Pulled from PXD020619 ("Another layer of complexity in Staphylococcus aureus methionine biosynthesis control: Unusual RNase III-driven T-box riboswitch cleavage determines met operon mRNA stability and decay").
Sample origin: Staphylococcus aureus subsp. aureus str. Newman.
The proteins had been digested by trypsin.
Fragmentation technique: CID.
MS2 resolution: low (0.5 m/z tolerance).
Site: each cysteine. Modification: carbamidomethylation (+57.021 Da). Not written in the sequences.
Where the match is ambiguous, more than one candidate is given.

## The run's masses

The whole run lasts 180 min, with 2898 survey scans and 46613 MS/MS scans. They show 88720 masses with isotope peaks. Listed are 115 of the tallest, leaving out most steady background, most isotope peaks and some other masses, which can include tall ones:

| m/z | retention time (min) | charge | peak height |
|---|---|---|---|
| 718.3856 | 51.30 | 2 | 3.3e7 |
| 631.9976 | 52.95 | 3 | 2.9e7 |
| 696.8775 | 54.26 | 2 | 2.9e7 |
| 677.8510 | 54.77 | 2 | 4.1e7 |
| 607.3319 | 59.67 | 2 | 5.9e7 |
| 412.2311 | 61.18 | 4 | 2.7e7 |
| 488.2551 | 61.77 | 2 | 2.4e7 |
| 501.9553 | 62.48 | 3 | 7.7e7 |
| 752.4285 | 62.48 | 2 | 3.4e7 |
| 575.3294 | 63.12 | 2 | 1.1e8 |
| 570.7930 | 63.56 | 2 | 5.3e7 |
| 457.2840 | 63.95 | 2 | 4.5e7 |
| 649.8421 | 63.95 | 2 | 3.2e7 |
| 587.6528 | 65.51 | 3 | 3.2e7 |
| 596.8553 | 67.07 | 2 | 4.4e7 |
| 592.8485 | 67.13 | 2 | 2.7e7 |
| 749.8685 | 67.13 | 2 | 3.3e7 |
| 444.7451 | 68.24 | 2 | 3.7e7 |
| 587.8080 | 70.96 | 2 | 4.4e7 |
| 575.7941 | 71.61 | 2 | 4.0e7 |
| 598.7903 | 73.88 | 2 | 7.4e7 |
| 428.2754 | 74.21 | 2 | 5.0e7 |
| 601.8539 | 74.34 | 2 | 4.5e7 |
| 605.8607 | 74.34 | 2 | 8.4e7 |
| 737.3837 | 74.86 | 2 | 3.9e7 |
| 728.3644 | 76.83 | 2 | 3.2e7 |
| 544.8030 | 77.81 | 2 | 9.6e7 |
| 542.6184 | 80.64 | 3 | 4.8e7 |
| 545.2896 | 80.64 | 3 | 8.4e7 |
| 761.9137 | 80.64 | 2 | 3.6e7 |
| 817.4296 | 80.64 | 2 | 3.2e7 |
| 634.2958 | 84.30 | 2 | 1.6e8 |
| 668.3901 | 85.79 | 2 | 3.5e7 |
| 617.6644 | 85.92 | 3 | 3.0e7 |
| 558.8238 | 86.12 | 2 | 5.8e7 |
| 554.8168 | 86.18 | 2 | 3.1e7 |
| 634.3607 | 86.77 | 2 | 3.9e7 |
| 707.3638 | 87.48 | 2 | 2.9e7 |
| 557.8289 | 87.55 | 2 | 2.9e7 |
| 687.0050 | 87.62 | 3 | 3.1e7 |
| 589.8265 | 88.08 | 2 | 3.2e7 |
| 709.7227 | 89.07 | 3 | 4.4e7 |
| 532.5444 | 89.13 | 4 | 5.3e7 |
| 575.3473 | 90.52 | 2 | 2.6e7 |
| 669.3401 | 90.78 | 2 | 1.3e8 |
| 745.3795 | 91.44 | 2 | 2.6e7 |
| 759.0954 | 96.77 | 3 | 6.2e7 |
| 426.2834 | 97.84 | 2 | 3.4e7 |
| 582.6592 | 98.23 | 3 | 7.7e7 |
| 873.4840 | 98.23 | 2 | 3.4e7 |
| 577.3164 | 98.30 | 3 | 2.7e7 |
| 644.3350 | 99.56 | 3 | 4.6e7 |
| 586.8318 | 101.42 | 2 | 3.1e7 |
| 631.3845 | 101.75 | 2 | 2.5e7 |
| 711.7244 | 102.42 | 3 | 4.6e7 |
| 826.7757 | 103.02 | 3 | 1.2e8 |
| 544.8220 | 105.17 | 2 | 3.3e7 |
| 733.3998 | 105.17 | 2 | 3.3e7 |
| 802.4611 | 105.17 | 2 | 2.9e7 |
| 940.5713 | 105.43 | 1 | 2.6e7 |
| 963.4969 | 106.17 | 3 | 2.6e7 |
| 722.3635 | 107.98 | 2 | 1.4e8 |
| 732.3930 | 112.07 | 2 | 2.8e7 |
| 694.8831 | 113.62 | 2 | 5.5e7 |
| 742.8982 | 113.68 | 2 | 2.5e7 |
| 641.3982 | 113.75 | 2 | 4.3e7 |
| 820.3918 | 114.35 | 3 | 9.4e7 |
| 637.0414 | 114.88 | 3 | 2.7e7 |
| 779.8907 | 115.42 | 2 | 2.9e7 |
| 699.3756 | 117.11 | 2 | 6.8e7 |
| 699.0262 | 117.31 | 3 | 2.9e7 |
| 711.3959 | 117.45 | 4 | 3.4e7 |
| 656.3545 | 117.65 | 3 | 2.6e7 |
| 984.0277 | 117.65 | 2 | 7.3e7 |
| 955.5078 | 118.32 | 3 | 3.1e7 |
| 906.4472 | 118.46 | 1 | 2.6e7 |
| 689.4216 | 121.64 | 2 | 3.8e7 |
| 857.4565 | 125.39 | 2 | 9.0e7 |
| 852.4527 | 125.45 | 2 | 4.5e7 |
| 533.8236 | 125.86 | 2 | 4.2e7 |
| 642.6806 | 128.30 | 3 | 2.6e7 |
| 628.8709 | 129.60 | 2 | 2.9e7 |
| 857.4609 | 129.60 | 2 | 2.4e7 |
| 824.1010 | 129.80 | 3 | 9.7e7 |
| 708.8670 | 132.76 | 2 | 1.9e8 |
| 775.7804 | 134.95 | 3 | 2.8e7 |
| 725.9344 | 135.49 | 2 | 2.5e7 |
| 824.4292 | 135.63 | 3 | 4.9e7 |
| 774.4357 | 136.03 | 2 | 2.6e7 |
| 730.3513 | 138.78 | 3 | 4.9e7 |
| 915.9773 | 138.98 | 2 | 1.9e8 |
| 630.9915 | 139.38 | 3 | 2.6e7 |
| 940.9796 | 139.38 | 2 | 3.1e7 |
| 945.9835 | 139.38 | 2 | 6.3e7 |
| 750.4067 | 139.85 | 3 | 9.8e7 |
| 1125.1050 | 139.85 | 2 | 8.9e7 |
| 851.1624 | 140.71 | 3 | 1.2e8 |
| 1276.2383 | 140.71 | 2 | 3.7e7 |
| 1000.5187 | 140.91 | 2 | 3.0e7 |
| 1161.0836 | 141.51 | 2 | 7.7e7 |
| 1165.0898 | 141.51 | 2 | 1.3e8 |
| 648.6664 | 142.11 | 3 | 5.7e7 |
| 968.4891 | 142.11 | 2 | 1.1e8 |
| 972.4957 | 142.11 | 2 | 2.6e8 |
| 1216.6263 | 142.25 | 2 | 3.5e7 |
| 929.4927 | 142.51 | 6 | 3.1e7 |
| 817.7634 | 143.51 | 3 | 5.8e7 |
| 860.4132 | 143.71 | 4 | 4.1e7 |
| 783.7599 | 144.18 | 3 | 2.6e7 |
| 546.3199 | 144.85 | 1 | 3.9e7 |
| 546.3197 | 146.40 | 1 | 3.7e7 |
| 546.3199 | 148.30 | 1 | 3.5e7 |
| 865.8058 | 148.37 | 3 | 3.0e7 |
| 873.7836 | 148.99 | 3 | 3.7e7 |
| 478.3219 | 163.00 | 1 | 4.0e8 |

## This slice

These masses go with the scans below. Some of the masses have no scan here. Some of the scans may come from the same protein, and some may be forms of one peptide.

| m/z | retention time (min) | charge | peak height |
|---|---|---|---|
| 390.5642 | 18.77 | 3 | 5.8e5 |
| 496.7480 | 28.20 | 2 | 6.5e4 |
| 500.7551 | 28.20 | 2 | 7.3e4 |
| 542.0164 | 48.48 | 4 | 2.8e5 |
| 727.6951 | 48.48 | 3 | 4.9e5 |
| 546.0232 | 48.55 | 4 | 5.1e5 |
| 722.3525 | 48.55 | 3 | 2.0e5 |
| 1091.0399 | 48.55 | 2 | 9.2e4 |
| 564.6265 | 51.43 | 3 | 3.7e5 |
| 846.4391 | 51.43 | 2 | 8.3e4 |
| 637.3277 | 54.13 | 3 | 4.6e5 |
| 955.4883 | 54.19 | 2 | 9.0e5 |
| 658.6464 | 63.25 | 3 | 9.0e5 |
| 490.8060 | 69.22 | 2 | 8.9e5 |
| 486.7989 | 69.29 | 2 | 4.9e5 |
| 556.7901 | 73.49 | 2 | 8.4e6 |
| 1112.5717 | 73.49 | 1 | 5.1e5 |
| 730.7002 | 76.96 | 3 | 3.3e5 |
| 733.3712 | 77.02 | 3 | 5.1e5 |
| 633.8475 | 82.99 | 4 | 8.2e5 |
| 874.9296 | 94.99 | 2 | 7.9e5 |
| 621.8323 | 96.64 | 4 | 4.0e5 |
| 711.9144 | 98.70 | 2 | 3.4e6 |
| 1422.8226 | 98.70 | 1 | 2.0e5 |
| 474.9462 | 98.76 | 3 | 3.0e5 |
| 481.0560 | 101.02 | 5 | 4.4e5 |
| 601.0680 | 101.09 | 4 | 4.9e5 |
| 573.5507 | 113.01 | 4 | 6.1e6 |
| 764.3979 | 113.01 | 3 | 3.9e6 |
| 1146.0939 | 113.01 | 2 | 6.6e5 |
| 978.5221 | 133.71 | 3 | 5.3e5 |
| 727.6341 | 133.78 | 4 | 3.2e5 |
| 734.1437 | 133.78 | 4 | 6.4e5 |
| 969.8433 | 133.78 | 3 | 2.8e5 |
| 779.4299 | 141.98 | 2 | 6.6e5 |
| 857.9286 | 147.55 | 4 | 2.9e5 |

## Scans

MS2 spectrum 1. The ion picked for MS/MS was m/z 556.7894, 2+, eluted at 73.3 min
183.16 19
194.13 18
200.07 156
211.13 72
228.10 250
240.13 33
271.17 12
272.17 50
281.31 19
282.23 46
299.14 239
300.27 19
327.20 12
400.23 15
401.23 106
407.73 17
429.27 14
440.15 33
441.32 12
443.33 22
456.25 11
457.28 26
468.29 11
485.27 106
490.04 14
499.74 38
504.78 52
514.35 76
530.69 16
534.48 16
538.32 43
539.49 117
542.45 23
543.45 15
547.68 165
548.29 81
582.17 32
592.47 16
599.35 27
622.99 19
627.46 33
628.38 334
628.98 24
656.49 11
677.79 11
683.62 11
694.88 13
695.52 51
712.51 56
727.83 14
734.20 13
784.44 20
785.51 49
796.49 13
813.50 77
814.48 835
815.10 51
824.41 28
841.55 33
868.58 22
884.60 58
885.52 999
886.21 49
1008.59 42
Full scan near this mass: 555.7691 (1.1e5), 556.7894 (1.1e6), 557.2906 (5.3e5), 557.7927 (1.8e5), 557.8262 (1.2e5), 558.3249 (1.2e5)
Fragment annotation: y2 = 272.17 | y3 = 401.23 | y4 = 514.35 | y5 = 628.38 | y6 = 814.48 | y7 = 885.52 | y7(2+) = 443.33 | y8(2+) = 499.74 | b2 = 228.10 | b3 = 299.14 | b4 = 485.27 | b5 = 599.35 | b6 = 712.51 | b7 = 841.55 | b2-NH3 = 211.13 | b3-NH3 = 282.23 | b6-NH3 = 695.52 | b7-NH3 = 824.41 | a2 = 200.07 | a4 = 457.28 | a7 = 813.50 | prec-H2O(2+) = 547.68
Best candidate: NLAWNIESR(+10.01) [99%]
Source protein: 6-phosphogluconate dehydrogenase, decarboxylating (gnd, P63334)

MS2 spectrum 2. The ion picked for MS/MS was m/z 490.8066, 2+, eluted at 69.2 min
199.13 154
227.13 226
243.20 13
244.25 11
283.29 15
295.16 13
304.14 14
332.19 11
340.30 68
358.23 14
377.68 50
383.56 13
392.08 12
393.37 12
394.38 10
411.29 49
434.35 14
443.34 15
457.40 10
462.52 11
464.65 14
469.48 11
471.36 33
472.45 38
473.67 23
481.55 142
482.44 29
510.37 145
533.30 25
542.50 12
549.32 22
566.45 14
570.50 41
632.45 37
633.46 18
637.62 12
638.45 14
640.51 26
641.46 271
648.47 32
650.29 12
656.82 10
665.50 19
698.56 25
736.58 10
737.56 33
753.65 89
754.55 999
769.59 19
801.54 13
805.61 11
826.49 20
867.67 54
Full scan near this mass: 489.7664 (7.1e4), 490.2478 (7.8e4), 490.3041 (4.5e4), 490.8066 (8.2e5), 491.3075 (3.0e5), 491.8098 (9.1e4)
Fragment annotation: y4 = 411.29 | y5 = 510.37 | y6 = 641.46 | y7 = 754.55 | y7(2+) = 377.68 | y8 = 867.67 | b2 = 227.13 | b3 = 340.30 | b4 = 471.36 | b5 = 570.50 | b6 = 698.56 | b8 = 826.49 | y7-NH3 = 737.56 | a2 = 199.13 | prec-H2O(2+) = 481.55
Best candidate: ILLMVQAGK(+8.01) [99%]
Source protein: 6-phosphogluconate dehydrogenase, decarboxylating (gnd, P63334)

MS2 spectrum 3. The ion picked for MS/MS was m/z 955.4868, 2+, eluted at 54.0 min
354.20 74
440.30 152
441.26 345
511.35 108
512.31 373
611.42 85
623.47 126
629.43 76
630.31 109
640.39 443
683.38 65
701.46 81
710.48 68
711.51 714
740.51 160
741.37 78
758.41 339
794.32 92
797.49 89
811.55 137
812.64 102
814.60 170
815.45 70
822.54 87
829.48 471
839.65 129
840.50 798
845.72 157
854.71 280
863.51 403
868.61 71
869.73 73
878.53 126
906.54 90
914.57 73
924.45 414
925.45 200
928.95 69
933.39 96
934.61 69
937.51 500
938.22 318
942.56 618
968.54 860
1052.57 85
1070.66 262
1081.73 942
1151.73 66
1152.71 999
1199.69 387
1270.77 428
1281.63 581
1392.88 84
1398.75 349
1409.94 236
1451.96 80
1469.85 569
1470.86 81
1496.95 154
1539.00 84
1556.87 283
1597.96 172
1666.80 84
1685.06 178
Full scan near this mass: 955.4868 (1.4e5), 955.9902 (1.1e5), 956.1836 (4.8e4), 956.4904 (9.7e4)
Fragment annotation: y3 = 354.20 | y4 = 441.26 | y5 = 512.31 | y6 = 640.39 | y7 = 711.51 | y8 = 840.50 | y9 = 968.54 | y10 = 1081.73 | y11 = 1152.71 | y12 = 1281.63 | y13 = 1409.94 | y14 = 1496.95 | y15 = 1597.96 | y16(2+) = 863.51 | b6 = 629.43 | b7 = 758.41 | b8 = 829.48 | b9 = 942.56 | b10 = 1070.66 | b11 = 1199.69 | b12 = 1270.77 | b13 = 1398.75 | b14 = 1469.85 | b15 = 1556.87 | y6-NH3 = 623.47 | y8-H2O = 822.54 | y16-H2O(2+) = 854.71 | b6-H2O = 611.42 | b7-H2O = 740.51 | b8-H2O = 811.55 | b9-H2O = 924.45 | b10-H2O = 1052.57 | b14-H2O = 1451.96 | b16-H2O = 1666.80 | a9 = 914.57 | b9-H2O isotope = 925.45 | b14 isotope = 1470.86
Best candidate: AIQTSQEAIQEAQASQAK(+8.01) [99%]
Source protein: Uncharacterized protein SAV0385 (SAV0385, P60854)

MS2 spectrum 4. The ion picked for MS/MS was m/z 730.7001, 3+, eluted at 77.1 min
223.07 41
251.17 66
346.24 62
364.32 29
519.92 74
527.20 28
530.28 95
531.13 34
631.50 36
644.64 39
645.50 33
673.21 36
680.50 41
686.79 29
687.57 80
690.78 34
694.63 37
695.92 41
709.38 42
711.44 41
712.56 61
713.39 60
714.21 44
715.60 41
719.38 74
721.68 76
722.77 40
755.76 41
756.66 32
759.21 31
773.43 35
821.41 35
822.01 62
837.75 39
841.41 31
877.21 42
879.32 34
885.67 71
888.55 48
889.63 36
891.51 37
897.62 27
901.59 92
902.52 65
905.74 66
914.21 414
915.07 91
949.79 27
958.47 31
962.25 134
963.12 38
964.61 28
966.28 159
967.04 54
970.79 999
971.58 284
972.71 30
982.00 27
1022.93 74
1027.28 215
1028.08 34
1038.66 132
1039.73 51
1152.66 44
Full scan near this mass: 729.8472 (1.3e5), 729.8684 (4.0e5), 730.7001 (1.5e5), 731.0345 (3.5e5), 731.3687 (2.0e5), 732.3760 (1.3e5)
Fragment annotation: y7 = 901.59 | y8 = 1038.66 | y14(2+) = 885.67 | y15(2+) = 914.21 | y16(2+) = 970.79 | y17(2+) = 1027.28 | b2 = 251.17 | b3 = 364.32 | b6 = 680.50 | b10 = 1152.66 | b16(2+) = 966.28 | y7 isotope = 902.52 | y8 isotope = 1039.73
Best candidate: HLLGQMMNQVHQQQQELK [99%]
Source protein: Uncharacterized protein SAV0385 (SAV0385, P60854)

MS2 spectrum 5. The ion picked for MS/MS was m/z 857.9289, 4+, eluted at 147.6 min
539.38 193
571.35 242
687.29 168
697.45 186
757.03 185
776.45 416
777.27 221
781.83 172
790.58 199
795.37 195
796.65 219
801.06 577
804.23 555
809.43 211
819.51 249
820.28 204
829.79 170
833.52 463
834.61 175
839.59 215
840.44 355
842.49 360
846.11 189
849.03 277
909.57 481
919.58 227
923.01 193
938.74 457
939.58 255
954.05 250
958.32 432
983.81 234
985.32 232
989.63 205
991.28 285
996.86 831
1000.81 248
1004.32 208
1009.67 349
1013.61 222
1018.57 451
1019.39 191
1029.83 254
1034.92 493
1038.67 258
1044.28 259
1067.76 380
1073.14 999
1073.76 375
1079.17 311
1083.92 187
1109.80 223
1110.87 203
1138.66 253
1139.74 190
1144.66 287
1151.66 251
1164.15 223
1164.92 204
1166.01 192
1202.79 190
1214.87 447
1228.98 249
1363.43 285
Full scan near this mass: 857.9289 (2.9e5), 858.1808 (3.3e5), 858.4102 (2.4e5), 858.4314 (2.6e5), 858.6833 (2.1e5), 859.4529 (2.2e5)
Fragment annotation: y7 = 919.58 | y12 = 1363.43 | y16(2+) = 909.57 | y20(2+) = 1109.80 | y22(2+) = 1214.87
Best candidate: ATDATIDSLLPLLDDGDILIDGGNTNYQDTIR(+10.01) [35%]
Source protein: 6-phosphogluconate dehydrogenase, decarboxylating (gnd, P63334), if the peptide is right

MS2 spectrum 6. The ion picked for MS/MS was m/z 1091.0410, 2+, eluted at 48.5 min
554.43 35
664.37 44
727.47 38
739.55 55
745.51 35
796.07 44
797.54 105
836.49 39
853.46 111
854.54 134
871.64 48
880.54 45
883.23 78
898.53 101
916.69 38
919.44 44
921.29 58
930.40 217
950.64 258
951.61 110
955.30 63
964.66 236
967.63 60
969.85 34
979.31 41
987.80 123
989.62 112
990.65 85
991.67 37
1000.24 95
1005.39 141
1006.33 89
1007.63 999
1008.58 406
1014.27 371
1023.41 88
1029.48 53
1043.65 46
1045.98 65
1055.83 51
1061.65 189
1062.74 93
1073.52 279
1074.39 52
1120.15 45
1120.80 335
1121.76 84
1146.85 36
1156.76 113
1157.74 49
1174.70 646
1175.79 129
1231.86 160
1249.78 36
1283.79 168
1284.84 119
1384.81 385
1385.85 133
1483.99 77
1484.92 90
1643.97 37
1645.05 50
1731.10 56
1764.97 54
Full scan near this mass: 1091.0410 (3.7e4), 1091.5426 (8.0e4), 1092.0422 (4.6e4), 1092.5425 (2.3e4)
Fragment annotation: y4 = 554.43 | y7 = 739.55 | y8 = 853.46 | y9 = 950.64 | y10 = 1007.63 | y11 = 1120.80 | y12 = 1283.79 | y13 = 1384.81 | y14 = 1483.99 | y15 = 1643.97 | y16 = 1731.10 | y18(2+) = 930.40 | y19(2+) = 987.80 | y20(2+) = 1055.83 | b8 = 797.54 | b9 = 898.53 | b10 = 1061.65 | b11 = 1174.70 | b12 = 1231.86 | b18 = 1764.97 | b19(2+) = 964.66 | b20(2+) = 1014.27 | y8-NH3 = 836.49 | y10-H2O = 989.62 | b9-H2O = 880.54 | b10-H2O = 1043.65 | b11-H2O = 1156.76 | y9 isotope = 951.61 | y10 isotope = 1008.58 | b10 isotope = 1062.74 | y11 isotope = 1121.76 | b11 isotope = 1175.79 | y12 isotope = 1284.84 | y13 isotope = 1385.85
Best candidate: AK(+8.01)DGASCVTYIGPNGAGHYVK(+8.01) [99%]
Source protein: 6-phosphogluconate dehydrogenase, decarboxylating (gnd, P63334)

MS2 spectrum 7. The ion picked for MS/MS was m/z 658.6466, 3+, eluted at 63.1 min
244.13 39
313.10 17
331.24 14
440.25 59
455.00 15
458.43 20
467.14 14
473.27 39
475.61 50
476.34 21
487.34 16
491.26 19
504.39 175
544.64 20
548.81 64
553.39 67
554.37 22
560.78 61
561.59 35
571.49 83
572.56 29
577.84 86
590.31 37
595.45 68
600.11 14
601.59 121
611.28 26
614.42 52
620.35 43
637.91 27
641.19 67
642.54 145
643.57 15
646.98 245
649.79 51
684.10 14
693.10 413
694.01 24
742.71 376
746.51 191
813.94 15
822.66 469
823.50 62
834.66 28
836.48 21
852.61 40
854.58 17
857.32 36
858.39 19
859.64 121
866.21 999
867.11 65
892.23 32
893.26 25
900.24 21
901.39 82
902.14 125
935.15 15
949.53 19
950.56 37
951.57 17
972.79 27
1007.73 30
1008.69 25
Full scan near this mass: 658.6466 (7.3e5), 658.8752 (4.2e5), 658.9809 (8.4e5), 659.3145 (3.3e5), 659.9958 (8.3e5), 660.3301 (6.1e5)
Fragment annotation: y5 = 611.28 | y9 = 950.56 | y10(2+) = 504.39 | y11(2+) = 560.78 | y12(2+) = 642.54 | y13(2+) = 693.10 | y14(2+) = 742.71 | y15(2+) = 822.66 | y16(2+) = 866.21 | y16(3+) = 577.84 | y17(3+) = 601.59 | b3 = 244.13 | b6 = 590.31 | b13(2+) = 646.98 | y17(2+) or b18-H2O(2+) = 901.39 | y9 isotope = 951.57
Best candidate: DGASCVTYIGPNGAGHYVK(+8.01) [99%]
Source protein: 6-phosphogluconate dehydrogenase, decarboxylating (gnd, P63334)

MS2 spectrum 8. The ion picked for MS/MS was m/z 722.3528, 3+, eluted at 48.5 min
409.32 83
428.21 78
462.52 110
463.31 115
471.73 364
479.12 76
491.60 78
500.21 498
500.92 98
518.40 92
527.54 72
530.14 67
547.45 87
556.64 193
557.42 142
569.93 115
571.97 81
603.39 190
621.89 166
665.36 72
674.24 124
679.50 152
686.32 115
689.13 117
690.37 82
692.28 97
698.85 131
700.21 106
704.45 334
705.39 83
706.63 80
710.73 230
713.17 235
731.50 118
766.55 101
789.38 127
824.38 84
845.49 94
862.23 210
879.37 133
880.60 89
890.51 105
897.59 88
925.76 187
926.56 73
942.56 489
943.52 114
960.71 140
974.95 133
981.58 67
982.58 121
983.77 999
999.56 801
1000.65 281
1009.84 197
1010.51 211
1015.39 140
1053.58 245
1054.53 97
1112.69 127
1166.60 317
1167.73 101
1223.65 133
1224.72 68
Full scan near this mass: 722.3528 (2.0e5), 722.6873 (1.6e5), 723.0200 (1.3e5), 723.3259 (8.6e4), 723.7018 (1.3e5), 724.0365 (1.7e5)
Fragment annotation: y3 = 409.32 | y5 = 603.39 | y7 = 731.50 | y8 = 845.49 | y9 = 942.56 | y9(2+) = 471.73 | y10 = 999.56 | y10(2+) = 500.21 | y11 = 1112.69 | y13(2+) = 689.13 | y16(2+) = 862.23 | y17(2+) = 897.59 | y19(2+) = 983.77 | b8 = 789.38 | b9 = 890.51 | b10 = 1053.58 | b10(2+) = 527.54 | b11 = 1166.60 | b12 = 1223.65 | b19(2+) = 960.71 | y10-H2O = 981.58 | y10-NH3 = 982.58 | b10-H2O(2+) = 518.40 | y9 isotope = 943.52 | y10 isotope = 1000.65 | b10 isotope = 1054.53 | b11 isotope = 1167.73 | b12 isotope = 1224.72
Best candidate: AKDGASCVTYIGPNGAGHYVK [99%]
Source protein: 6-phosphogluconate dehydrogenase, decarboxylating (gnd, P63334)

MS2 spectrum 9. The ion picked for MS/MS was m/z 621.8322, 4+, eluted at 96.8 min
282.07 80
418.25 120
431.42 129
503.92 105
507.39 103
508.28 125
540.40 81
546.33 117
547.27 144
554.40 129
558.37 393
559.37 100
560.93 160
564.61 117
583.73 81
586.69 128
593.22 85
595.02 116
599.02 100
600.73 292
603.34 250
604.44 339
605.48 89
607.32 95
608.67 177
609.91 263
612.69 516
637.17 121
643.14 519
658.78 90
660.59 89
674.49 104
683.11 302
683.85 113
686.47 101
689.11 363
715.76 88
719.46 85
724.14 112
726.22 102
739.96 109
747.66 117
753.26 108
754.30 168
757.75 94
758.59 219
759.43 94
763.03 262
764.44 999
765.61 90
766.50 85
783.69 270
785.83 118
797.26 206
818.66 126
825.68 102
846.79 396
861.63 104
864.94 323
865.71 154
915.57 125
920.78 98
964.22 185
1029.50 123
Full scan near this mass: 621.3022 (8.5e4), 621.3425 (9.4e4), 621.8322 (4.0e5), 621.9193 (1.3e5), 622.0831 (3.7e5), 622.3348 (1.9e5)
Fragment annotation: y2 = 282.07 | y3 = 418.25 | y4 = 547.27 | y5 = 660.59 | y7 = 861.63 | y7(2+) = 431.42 | y12(2+) = 739.96 | y13(2+) = 783.69 | y14(2+) = 864.94 | y15(2+) = 915.57 | y16(2+) = 964.22 | y16(3+) = 643.14 | y19(3+) = 764.44 | b5 = 558.37 | b9(2+) = 503.92 | b13(2+) = 763.03 | b5-H2O = 540.40 | b12(2+) or y17(3+) = 689.11 | b5 isotope = 559.37
Best candidate: GK(+8.01)NIHPTYSLEEFVNSLEK(+8.01)PR(+10.01) [99%]
Source protein: 6-phosphogluconate dehydrogenase, decarboxylating (gnd, P63334)

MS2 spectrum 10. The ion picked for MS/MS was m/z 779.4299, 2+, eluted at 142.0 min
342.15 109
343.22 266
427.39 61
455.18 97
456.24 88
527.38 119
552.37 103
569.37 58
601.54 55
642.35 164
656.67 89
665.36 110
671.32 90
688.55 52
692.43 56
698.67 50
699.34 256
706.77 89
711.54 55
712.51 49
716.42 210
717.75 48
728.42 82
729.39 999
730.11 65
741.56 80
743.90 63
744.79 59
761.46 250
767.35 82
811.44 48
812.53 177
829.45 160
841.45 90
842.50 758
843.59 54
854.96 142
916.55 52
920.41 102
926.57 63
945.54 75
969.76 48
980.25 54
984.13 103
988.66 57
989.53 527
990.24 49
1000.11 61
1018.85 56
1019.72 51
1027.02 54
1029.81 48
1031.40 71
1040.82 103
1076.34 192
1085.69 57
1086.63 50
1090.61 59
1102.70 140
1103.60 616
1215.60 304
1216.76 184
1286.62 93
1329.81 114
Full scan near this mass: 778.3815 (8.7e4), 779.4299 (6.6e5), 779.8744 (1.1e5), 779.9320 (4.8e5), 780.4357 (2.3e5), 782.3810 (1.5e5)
Fragment annotation: y3 = 343.22 | y5 = 527.38 | y6 = 642.35 | y7 = 729.39 | y8 = 842.50 | y9 = 989.53 | y10 = 1103.60 | y12 = 1329.81 | y12(2+) = 665.36 | y13(2+) = 730.11 | b3 = 342.15 | b4 = 455.18 | b5 = 569.37 | b6 = 716.42 | b7 = 829.45 | b8 = 916.55 | b10 = 1102.70 | b11 = 1215.60 | b12 = 1286.62 | b5-NH3 = 552.37 | b6-NH3 = 699.34 | b7-H2O = 811.44 | b7-NH3 = 812.53 | a4 = 427.39 | a6 = 688.55 | y8 isotope = 843.59
Best candidate: VELLNFISDAIASR(+10.01) [99%]
Source protein: HTH-type transcriptional regulator rot (rot, Q99TA4)

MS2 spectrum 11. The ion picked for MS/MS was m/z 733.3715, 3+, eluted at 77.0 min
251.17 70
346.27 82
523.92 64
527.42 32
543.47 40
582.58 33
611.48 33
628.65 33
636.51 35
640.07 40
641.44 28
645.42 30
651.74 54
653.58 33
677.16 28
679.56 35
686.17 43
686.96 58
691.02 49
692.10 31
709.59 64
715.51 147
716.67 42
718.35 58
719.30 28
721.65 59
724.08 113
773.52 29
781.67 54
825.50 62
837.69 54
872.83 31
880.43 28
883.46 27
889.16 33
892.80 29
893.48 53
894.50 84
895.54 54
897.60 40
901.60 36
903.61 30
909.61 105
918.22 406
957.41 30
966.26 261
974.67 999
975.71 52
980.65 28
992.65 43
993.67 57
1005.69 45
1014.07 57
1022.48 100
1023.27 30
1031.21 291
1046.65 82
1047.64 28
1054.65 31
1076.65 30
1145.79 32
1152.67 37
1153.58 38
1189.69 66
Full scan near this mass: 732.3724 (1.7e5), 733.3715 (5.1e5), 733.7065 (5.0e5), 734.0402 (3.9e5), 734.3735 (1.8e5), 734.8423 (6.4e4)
Against scan 4, the neutral mass is about 8.01 Da heavier. The peaks in common include scan 4's b2, b10 and b16(2+). Shifted by that mass, divided by the ion's charge: that scan's y7 to 909.61, y8 to 1046.65, y15(2+) to 918.22, y16(2+) to 974.67, y17(2+) to 1031.21.
Fragment annotation: y5 = 653.58 | y7 = 909.61 | y8 = 1046.65 | y9 = 1145.79 | y13(2+) = 825.50 | y15(2+) = 918.22 | y16(2+) = 974.67 | y17(2+) = 1031.21 | b2 = 251.17 | b9(2+) = 527.42 | b10 = 1152.67 | b11(2+) = 645.42 | b12(2+) = 709.59 | b13(2+) = 773.52 | b14(2+) = 837.69 | b15(2+) = 901.60 | b16(2+) = 966.26 | b3-H2O = 346.27 | y8 isotope = 1047.64
Best candidate: HLLGQMMNQVHQQQQELK(+8.01) [99%]
Source protein: Uncharacterized protein SAV0385 (SAV0385, P60854)

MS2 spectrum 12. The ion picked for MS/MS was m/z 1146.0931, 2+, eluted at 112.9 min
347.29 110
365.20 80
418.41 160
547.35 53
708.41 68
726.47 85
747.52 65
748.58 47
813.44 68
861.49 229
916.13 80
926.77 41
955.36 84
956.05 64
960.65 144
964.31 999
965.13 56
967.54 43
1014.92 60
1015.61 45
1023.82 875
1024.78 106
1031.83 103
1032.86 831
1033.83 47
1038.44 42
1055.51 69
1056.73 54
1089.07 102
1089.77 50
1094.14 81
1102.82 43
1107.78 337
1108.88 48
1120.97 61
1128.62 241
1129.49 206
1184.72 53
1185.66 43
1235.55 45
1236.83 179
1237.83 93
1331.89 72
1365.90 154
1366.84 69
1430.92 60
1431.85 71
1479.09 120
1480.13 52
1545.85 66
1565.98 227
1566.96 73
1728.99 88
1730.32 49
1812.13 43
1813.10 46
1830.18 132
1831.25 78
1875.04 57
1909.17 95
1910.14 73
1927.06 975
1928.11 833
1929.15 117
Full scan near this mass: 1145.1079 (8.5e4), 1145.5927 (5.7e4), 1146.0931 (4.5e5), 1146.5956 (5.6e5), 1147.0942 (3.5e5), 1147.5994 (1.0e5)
Against scan 9, the neutral mass is about 193.13 Da lighter. The peaks in common include that scan's y3, y4, y7 and y16(2+). Moved by the same mass: that scan's b5 to 365.20 (b3 here).
Fragment annotation: y3 = 418.41 | y4 = 547.35 | y6 = 747.52 | y7 = 861.49 | y8 = 960.65 | y9 = 1107.78 | y10 = 1236.83 | y11 = 1365.90 | y12 = 1479.09 | y13 = 1565.98 | y14 = 1728.99 | y15 = 1830.18 | y16 = 1927.06 | y16(2+) = 964.31 | y17(2+) = 1032.86 | y18(2+) = 1089.07 | b3 = 365.20 | b6 = 726.47 | b7 = 813.44 | b8 = 926.77 | b9 = 1055.51 | b10 = 1184.72 | b11 = 1331.89 | b12 = 1430.92 | y9-H2O = 1089.77 | y15-H2O = 1812.13 | y16-H2O = 1909.17 | y16-H2O(2+) = 955.36 | y17-H2O(2+) = 1023.82 | b3-H2O = 347.29 | b6-H2O = 708.41 | y9 isotope = 1108.88 | b10 isotope = 1185.66 | y10 isotope = 1237.83 | y11 isotope = 1366.84 | y12 isotope = 1480.13 | y13 isotope = 1566.96 | y15 isotope = 1831.25 | y16 isotope = 1928.11
Best candidate: NIHPTYSLEEFVNSLEK(+8.01)PR(+10.01) [99%]
Source protein: 6-phosphogluconate dehydrogenase, decarboxylating (gnd, P63334)

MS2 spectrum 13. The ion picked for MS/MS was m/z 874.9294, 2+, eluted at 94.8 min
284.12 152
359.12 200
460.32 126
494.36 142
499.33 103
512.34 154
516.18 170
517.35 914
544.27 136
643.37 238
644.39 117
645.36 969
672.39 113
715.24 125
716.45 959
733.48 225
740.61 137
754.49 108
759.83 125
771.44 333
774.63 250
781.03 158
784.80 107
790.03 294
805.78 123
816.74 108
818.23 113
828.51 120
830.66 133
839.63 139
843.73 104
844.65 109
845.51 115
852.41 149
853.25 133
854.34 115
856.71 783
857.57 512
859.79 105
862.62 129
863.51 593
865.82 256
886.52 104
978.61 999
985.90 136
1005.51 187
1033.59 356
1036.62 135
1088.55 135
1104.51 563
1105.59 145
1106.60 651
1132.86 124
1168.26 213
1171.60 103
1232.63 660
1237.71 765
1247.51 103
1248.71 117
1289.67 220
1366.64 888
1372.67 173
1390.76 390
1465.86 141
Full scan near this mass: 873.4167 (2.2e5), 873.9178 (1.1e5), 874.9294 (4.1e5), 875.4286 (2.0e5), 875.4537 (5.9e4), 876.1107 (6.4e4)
Fragment annotation: y3 = 359.12 | y4 = 460.32 | y5 = 517.35 | y6 = 645.36 | y7 = 716.45 | y8 = 863.51 | y9 = 978.61 | y10 = 1106.60 | y11 = 1237.71 | y12 = 1366.64 | y13 = 1465.86 | y13(2+) = 733.48 | y14(2+) = 790.03 | b3 = 284.12 | b5 = 512.34 | b6 = 643.37 | b7 = 771.44 | b8 = 886.52 | b9 = 1033.59 | b10 = 1104.51 | b11 = 1232.63 | b12 = 1289.67 | b13 = 1390.76 | y5-H2O = 499.33 | y8-H2O = 845.51 | y10-H2O = 1088.55 | b5-H2O = 494.36 | b7-NH3 = 754.49 | b13-H2O = 1372.67 | b6 isotope = 644.39 | b10 isotope = 1105.59
Best candidate: VALVEMQDFAQGTSSR(+10.01) [99%]
Source protein: Aerobic glycerol-3-phosphate dehydrogenase (glpD, Q99UH2)

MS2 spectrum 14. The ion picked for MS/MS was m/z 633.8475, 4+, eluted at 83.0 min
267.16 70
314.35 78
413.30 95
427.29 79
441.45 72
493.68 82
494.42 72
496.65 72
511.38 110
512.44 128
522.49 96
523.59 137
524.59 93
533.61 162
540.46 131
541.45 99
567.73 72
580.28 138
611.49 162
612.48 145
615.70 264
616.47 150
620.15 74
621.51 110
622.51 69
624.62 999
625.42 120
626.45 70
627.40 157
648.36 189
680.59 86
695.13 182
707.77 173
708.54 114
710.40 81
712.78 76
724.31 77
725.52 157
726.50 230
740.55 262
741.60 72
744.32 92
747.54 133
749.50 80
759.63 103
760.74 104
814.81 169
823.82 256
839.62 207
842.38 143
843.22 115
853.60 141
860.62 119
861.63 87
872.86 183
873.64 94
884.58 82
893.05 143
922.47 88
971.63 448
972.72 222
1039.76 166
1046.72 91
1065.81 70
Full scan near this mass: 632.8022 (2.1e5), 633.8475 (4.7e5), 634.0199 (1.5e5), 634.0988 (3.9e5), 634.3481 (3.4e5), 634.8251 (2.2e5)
Fragment annotation: no assignments
Best candidate: unidentified

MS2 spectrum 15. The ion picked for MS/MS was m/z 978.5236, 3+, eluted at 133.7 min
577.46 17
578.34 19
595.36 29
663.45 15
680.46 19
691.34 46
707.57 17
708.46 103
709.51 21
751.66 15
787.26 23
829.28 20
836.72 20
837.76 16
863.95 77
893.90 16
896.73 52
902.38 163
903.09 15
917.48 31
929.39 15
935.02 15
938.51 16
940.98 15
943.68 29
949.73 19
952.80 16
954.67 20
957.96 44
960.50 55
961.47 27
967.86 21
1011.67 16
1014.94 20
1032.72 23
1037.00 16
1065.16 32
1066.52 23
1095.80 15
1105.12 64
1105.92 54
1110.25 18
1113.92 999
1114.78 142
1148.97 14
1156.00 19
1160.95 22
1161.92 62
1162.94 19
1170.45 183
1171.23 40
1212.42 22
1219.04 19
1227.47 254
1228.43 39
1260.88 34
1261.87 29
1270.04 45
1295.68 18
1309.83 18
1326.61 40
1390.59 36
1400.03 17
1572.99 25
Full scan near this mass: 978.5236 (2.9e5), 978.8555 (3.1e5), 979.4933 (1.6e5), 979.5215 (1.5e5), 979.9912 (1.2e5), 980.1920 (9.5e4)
Fragment annotation: y8 = 1032.72 | y13 = 1572.99 | y13(2+) = 787.26 | y14(2+) = 836.72 | y16(2+) = 957.96 | y18(2+) = 1065.16 | y19(2+) = 1113.92 | y20(2+) = 1170.45 | y21(2+) = 1227.47 | y23(3+) = 902.38 | b5 = 595.36 | b6 = 708.46 | b22(2+) = 1270.04 | b23(2+) = 1326.61 | b24(2+) = 1390.59 | b6-NH3 = 691.34 | b6 isotope = 709.51
Best candidate: NDDK(+8.01)NLPTNQNVAQLVEDLR(+10.01)LEIQK(+8.01) [99%]
Source protein: Uncharacterized protein SAV0385 (SAV0385, P60854)

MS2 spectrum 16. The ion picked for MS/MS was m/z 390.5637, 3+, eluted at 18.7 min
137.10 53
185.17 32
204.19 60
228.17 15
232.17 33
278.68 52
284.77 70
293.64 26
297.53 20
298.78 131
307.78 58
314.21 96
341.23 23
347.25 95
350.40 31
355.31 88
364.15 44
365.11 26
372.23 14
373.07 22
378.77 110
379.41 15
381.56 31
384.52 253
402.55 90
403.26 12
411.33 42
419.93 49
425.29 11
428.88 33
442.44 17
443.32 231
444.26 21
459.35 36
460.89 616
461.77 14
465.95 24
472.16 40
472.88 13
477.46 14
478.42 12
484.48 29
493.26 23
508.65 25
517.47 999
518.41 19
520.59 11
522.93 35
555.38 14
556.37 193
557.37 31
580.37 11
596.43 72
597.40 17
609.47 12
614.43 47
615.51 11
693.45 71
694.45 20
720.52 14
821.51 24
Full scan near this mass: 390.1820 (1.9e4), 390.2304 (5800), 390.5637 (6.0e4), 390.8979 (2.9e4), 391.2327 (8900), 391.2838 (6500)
Fragment annotation: y1 = 185.17 | y2 = 314.21 | y3 = 443.32 | y4 = 556.37 | y4(2+) = 278.68 | y5 = 693.45 | y5(2+) = 347.25 | y6 = 821.51 | y6(2+) = 411.33 | y7(2+) = 460.89 | y8(2+) = 517.47 | b5 = 614.43 | b7(2+) = 428.88 | b8(2+) = 493.26 | y6-H2O(2+) = 402.55 | b4-H2O = 459.35 | b5-H2O = 596.43 | b5-H2O(2+) = 298.78 | b6-H2O(2+) = 355.31 | y3 isotope = 444.26 | y4 isotope = 557.37 | b5 isotope = 615.51 | y5 isotope = 694.45
Best candidate: K(+8.01)IVQHLEER(+10.01) [99%]
Source protein: Uncharacterized protein SAV0385 (SAV0385, P60854)

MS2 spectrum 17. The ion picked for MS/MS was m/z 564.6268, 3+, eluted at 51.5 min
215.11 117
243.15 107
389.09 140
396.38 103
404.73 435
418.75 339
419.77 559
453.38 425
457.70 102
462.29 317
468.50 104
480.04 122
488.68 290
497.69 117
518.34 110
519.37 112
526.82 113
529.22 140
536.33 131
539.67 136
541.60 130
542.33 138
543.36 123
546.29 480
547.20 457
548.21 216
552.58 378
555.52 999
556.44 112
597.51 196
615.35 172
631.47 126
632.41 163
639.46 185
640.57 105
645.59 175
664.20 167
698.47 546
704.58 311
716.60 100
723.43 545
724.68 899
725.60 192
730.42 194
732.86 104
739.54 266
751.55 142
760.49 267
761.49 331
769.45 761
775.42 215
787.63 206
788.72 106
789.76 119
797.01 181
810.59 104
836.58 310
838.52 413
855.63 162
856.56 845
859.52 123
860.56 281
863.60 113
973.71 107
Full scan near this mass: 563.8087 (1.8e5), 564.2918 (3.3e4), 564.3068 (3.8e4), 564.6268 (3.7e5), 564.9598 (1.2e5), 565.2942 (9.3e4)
Fragment annotation: y4 = 468.50 | y5 = 597.51 | y6 = 698.47 | y8 = 856.56 | y13(2+) = 739.54 | y14(2+) = 797.01 | b2 = 215.11 | b6 = 723.43 | b7 = 836.58 | b7(2+) = 418.75 | b8-H2O(2+) = 453.38 | b12-H2O(2+) = 639.46 | b14-H2O(2+) = 760.49 | b8(2+) or b4-H2O = 462.29 | y7 or b14(2+) = 769.45
Best candidate: VDK(+8.01)EDQISATEAIEK(+8.01) [99%]
Source protein: Uncharacterized protein SAV0385 (SAV0385, P60854)

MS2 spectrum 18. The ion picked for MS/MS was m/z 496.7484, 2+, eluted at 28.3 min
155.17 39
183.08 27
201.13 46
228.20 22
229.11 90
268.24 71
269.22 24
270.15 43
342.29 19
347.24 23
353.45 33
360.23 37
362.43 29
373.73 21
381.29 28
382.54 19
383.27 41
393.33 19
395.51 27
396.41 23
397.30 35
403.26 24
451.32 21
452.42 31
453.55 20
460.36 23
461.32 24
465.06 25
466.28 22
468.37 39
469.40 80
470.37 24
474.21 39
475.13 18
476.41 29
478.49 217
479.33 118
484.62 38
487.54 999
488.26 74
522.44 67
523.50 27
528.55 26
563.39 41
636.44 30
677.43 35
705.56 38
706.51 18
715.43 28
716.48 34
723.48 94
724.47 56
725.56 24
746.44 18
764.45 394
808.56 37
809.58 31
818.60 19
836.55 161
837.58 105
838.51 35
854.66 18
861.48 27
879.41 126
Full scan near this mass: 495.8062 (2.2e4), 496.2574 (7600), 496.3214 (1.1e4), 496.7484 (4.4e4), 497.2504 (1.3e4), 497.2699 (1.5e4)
Fragment annotation: y3 = 347.24 | y4 = 476.41 | y5 = 563.39 | y6 = 677.43 | y7 = 764.45 | y8 = 879.41 | b2 = 229.11 | y7-H2O = 746.44 | y8-H2O = 861.48 | b7-H2O = 715.43 | a2 = 201.13 | prec-H2O(2+) = 487.54
Best candidate: IDSNSESLK [99%]
Source protein: Uncharacterized protein SAV0385 (SAV0385, P60854)

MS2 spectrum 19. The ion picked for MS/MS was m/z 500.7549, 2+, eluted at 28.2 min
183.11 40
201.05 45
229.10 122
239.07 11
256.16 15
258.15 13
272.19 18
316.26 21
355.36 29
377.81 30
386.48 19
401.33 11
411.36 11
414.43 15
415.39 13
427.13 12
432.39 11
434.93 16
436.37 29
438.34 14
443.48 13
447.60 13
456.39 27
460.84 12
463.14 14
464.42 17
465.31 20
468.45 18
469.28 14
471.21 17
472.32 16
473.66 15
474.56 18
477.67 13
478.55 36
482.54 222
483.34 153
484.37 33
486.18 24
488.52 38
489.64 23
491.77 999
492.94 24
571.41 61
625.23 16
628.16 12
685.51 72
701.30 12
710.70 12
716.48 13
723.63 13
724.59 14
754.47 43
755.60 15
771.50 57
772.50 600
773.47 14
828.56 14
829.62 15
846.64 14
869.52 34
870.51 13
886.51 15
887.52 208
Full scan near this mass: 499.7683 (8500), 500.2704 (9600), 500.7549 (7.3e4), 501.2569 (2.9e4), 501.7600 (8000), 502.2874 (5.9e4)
Against scan 18, the neutral mass is about 8.01 Da heavier. The peaks in common include that scan's b2. Moved by the same mass: scan 18's y3 to 355.36, y5 to 571.41, y6 to 685.51, y7 to 772.50, y8 to 887.52.
Fragment annotation: y3 = 355.36 | y5 = 571.41 | y6 = 685.51 | y7 = 772.50 | y8 = 887.52 | b2 = 229.10 | b3 = 316.26 | y7-H2O = 754.47 | y7-H2O(2+) = 377.81 | y8-H2O = 869.52 | prec-H2O(2+) = 491.77 | y7-H2O isotope = 755.60 | y7 isotope = 773.47
Best candidate: IDSNSESLK(+8.01) [99%]
Source protein: Uncharacterized protein SAV0385 (SAV0385, P60854)

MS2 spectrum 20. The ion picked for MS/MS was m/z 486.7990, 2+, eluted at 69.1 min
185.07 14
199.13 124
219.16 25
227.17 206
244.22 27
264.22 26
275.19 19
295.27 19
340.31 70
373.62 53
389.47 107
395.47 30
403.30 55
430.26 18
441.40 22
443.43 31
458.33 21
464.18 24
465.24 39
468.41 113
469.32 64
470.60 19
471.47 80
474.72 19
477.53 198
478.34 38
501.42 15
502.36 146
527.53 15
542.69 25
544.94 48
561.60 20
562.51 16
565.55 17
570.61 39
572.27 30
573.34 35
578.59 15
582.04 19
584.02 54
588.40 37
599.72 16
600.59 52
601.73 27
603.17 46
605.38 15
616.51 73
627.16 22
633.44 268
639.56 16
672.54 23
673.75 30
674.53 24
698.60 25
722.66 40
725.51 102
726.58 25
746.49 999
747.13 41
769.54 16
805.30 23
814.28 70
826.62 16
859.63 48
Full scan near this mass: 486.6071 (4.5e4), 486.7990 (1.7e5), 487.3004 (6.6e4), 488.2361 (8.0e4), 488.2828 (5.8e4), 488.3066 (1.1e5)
Against scan 2, this peptide measures about 8.02 Da lighter. The peaks in common include scan 2's b2, b3, b4 and b6. Moved by the same mass: that scan's y4 to 403.30, y5 to 502.36, y6 to 633.44, y7 to 746.49, y8 to 859.63.
Fragment annotation: y3 = 275.19 | y4 = 403.30 | y5 = 502.36 | y6 = 633.44 | y7 = 746.49 | y8 = 859.63 | b2 = 227.17 | b3 = 340.31 | b4 = 471.47 | b6 = 698.60 | b7 = 769.54 | a2 = 199.13 | prec-H2O(2+) = 477.53
Best candidate: ILLMVQAGK [99%]
Source protein: 6-phosphogluconate dehydrogenase, decarboxylating (gnd, P63334)

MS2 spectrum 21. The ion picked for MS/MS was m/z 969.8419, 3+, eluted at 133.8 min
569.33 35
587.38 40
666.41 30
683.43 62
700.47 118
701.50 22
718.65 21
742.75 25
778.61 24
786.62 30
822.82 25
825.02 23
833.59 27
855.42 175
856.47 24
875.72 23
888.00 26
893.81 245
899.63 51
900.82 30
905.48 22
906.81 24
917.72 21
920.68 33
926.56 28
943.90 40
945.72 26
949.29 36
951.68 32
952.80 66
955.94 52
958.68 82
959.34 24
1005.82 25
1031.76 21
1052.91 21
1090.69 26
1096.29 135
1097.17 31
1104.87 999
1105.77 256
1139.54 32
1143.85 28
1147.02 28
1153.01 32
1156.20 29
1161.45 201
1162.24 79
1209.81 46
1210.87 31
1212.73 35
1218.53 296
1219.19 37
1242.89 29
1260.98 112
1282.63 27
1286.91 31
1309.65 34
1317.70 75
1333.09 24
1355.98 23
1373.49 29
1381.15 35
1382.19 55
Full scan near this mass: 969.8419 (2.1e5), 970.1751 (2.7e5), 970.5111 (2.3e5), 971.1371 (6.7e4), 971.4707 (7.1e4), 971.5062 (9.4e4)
Fragment annotation: y6 = 786.62 | y7 = 899.63 | y9 = 1143.85 | y10 = 1242.89 | y11 = 1355.98 | y19(2+) = 1104.87 | y20(2+) = 1161.45 | y21(2+) = 1218.53 | y22(3+) = 855.42 | y23(3+) = 893.81 | b5 = 587.38 | b6 = 700.47 | b22(2+) = 1260.98 | b5-H2O = 569.33 | b6-NH3 = 683.43 | b6 isotope = 701.50 | y7 isotope = 900.82
Best candidate: NDDKNLPTNQNVAQLVEDLRLEIQK [99%]
Source protein: Uncharacterized protein SAV0385 (SAV0385, P60854)

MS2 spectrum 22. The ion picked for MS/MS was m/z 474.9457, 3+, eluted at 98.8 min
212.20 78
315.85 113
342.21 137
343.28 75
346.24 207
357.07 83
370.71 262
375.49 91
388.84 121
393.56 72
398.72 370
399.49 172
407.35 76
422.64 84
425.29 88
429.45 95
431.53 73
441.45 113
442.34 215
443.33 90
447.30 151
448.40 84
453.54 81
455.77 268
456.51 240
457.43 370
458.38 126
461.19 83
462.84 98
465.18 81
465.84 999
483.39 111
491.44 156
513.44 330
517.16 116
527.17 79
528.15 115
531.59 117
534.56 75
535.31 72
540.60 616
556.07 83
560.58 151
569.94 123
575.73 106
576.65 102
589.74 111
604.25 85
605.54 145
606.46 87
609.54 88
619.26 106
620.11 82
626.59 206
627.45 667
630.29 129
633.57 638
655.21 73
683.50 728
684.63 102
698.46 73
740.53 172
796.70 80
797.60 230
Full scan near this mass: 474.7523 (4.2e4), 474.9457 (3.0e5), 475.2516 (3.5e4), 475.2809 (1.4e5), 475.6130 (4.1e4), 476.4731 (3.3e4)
Fragment annotation: y4 = 442.34 | y5 = 513.44 | y7 = 683.50 | y7(2+) = 342.21 | y8(2+) = 398.72 | b6 = 627.45 | b7 = 740.53 | b8 = 797.60 | b9(2+) = 455.77 | b10(2+) = 491.44 | y4-NH3 = 425.29 | y7 isotope = 684.63
Best candidate: TQQIGVIGLAVMGK(+8.01) [99%]
Source protein: 6-phosphogluconate dehydrogenase, decarboxylating (gnd, P63334)

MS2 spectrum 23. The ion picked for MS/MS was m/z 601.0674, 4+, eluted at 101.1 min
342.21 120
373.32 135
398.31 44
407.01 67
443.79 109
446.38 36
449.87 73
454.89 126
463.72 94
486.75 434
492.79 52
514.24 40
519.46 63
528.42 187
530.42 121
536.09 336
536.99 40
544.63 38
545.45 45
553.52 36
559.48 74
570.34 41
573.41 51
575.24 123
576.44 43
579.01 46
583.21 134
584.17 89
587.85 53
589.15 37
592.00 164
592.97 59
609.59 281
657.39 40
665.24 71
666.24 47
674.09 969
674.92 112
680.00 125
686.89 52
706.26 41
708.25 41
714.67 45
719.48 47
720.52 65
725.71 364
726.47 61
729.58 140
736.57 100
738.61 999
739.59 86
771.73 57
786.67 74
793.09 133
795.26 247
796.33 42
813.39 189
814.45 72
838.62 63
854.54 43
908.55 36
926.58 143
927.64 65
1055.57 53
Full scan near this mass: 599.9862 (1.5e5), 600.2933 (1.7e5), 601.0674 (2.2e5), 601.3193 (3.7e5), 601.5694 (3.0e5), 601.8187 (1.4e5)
Relative to scan 12, the neutral mass is about 110.07 Da heavier. The peaks in common include that scan's b7, b8 and b9. Moved by the same mass: that scan's y3 to 528.42 (y4 here).
Fragment annotation: y4 = 528.42 | y9(2+) = 536.09 | y10(2+) = 609.59 | y11(2+) = 674.09 | y12(2+) = 738.61 | y13(2+) = 795.26 | y13(3+) = 530.42 | y14(2+) = 838.62 | y17(3+) = 680.00 | y18(3+) = 725.71 | b7 = 813.39 | b8 = 926.58 | b8(2+) = 463.72 | b9 = 1055.57 | y12-H2O(2+) = 729.58 | b8-H2O = 908.55 | y8(2+) or y12-H2O(3+) = 486.75 | b7 isotope = 814.45 | b8 isotope = 927.64
Best candidate: NIHPTYSLEEFVNSLEKPRK [99%]
Source protein: 6-phosphogluconate dehydrogenase, decarboxylating (gnd, P63334)

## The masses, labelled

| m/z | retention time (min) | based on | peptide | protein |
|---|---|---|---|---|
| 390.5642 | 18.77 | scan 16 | K(+8.01)IVQHLEER(+10.01) | SAV0385 |
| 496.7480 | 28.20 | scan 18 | IDSNSESLK | SAV0385 |
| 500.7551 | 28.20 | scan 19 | IDSNSESLK(+8.01) | SAV0385 |
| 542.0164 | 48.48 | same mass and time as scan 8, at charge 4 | AKDGASCVTYIGPNGAGHYVK | gnd |
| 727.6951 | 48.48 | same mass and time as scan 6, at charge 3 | AK(+8.01)DGASCVTYIGPNGAGHYVK(+8.01) | gnd |
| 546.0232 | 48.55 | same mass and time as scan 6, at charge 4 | AK(+8.01)DGASCVTYIGPNGAGHYVK(+8.01) | gnd |
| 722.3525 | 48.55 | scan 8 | AKDGASCVTYIGPNGAGHYVK | gnd |
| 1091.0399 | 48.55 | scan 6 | AK(+8.01)DGASCVTYIGPNGAGHYVK(+8.01) | gnd |
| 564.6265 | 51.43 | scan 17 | VDK(+8.01)EDQISATEAIEK(+8.01) | SAV0385 |
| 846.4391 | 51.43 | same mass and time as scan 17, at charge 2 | VDK(+8.01)EDQISATEAIEK(+8.01) | SAV0385 |
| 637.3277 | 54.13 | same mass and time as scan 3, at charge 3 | AIQTSQEAIQEAQASQAK(+8.01) | SAV0385 |
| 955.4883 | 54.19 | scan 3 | AIQTSQEAIQEAQASQAK(+8.01) | SAV0385 |
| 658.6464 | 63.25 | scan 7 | DGASCVTYIGPNGAGHYVK(+8.01) | gnd |
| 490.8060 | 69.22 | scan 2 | ILLMVQAGK(+8.01) | gnd |
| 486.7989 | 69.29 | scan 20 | ILLMVQAGK | gnd |
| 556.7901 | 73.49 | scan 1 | NLAWNIESR(+10.01) | gnd |
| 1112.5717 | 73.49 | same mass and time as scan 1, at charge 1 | NLAWNIESR(+10.01) | gnd |
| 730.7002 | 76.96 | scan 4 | HLLGQMMNQVHQQQQELK | SAV0385 |
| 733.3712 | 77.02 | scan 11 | HLLGQMMNQVHQQQQELK(+8.01) | SAV0385 |
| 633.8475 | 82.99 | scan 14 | unlabelled | - |
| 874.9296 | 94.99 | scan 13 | VALVEMQDFAQGTSSR(+10.01) | glpD |
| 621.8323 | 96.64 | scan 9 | GK(+8.01)NIHPTYSLEEFVNSLEK(+8.01)PR(+10.01) | gnd |
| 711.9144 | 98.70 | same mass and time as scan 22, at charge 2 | TQQIGVIGLAVMGK(+8.01) | gnd |
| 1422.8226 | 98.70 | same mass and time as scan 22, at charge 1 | TQQIGVIGLAVMGK(+8.01) | gnd |
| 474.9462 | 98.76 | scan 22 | TQQIGVIGLAVMGK(+8.01) | gnd |
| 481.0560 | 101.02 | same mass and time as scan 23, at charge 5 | NIHPTYSLEEFVNSLEKPRK | gnd |
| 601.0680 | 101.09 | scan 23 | NIHPTYSLEEFVNSLEKPRK | gnd |
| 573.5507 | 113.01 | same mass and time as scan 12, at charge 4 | NIHPTYSLEEFVNSLEK(+8.01)PR(+10.01) | gnd |
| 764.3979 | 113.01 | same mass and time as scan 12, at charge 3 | NIHPTYSLEEFVNSLEK(+8.01)PR(+10.01) | gnd |
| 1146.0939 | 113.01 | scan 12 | NIHPTYSLEEFVNSLEK(+8.01)PR(+10.01) | gnd |
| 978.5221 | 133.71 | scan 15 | NDDK(+8.01)NLPTNQNVAQLVEDLR(+10.01)LEIQK(+8.01) | SAV0385 |
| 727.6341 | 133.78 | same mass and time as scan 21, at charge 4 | NDDKNLPTNQNVAQLVEDLRLEIQK | SAV0385 |
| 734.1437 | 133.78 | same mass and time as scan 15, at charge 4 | NDDK(+8.01)NLPTNQNVAQLVEDLR(+10.01)LEIQK(+8.01) | SAV0385 |
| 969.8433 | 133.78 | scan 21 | NDDKNLPTNQNVAQLVEDLRLEIQK | SAV0385 |
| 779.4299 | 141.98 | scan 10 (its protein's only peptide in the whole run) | VELLNFISDAIASR(+10.01) | rot (rests on one peptide) |
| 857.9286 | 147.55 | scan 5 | ATDATIDSLLPLLDDGDILIDGGNTNYQDTIR(+10.01) (only a guess) | gnd, if the peptide is right |

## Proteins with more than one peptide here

- Scans 1, 2, 6, 7, 8, 9, 12, 20, 22 and 23: 8 peptides of 6-phosphogluconate dehydrogenase, decarboxylating (gnd, P63334). These scans cover residues 2-24, 47-77 and 162-182 of its 468 residues. Scan 5 may belong here too.
- Scans 3, 4, 11, 15, 16, 17, 18, 19 and 21: 6 peptides of Uncharacterized protein SAV0385 (SAV0385, P60854). These scans cover residues 19-27, 85-109, 115-132, 142-168 and 220-234 of its 318 residues.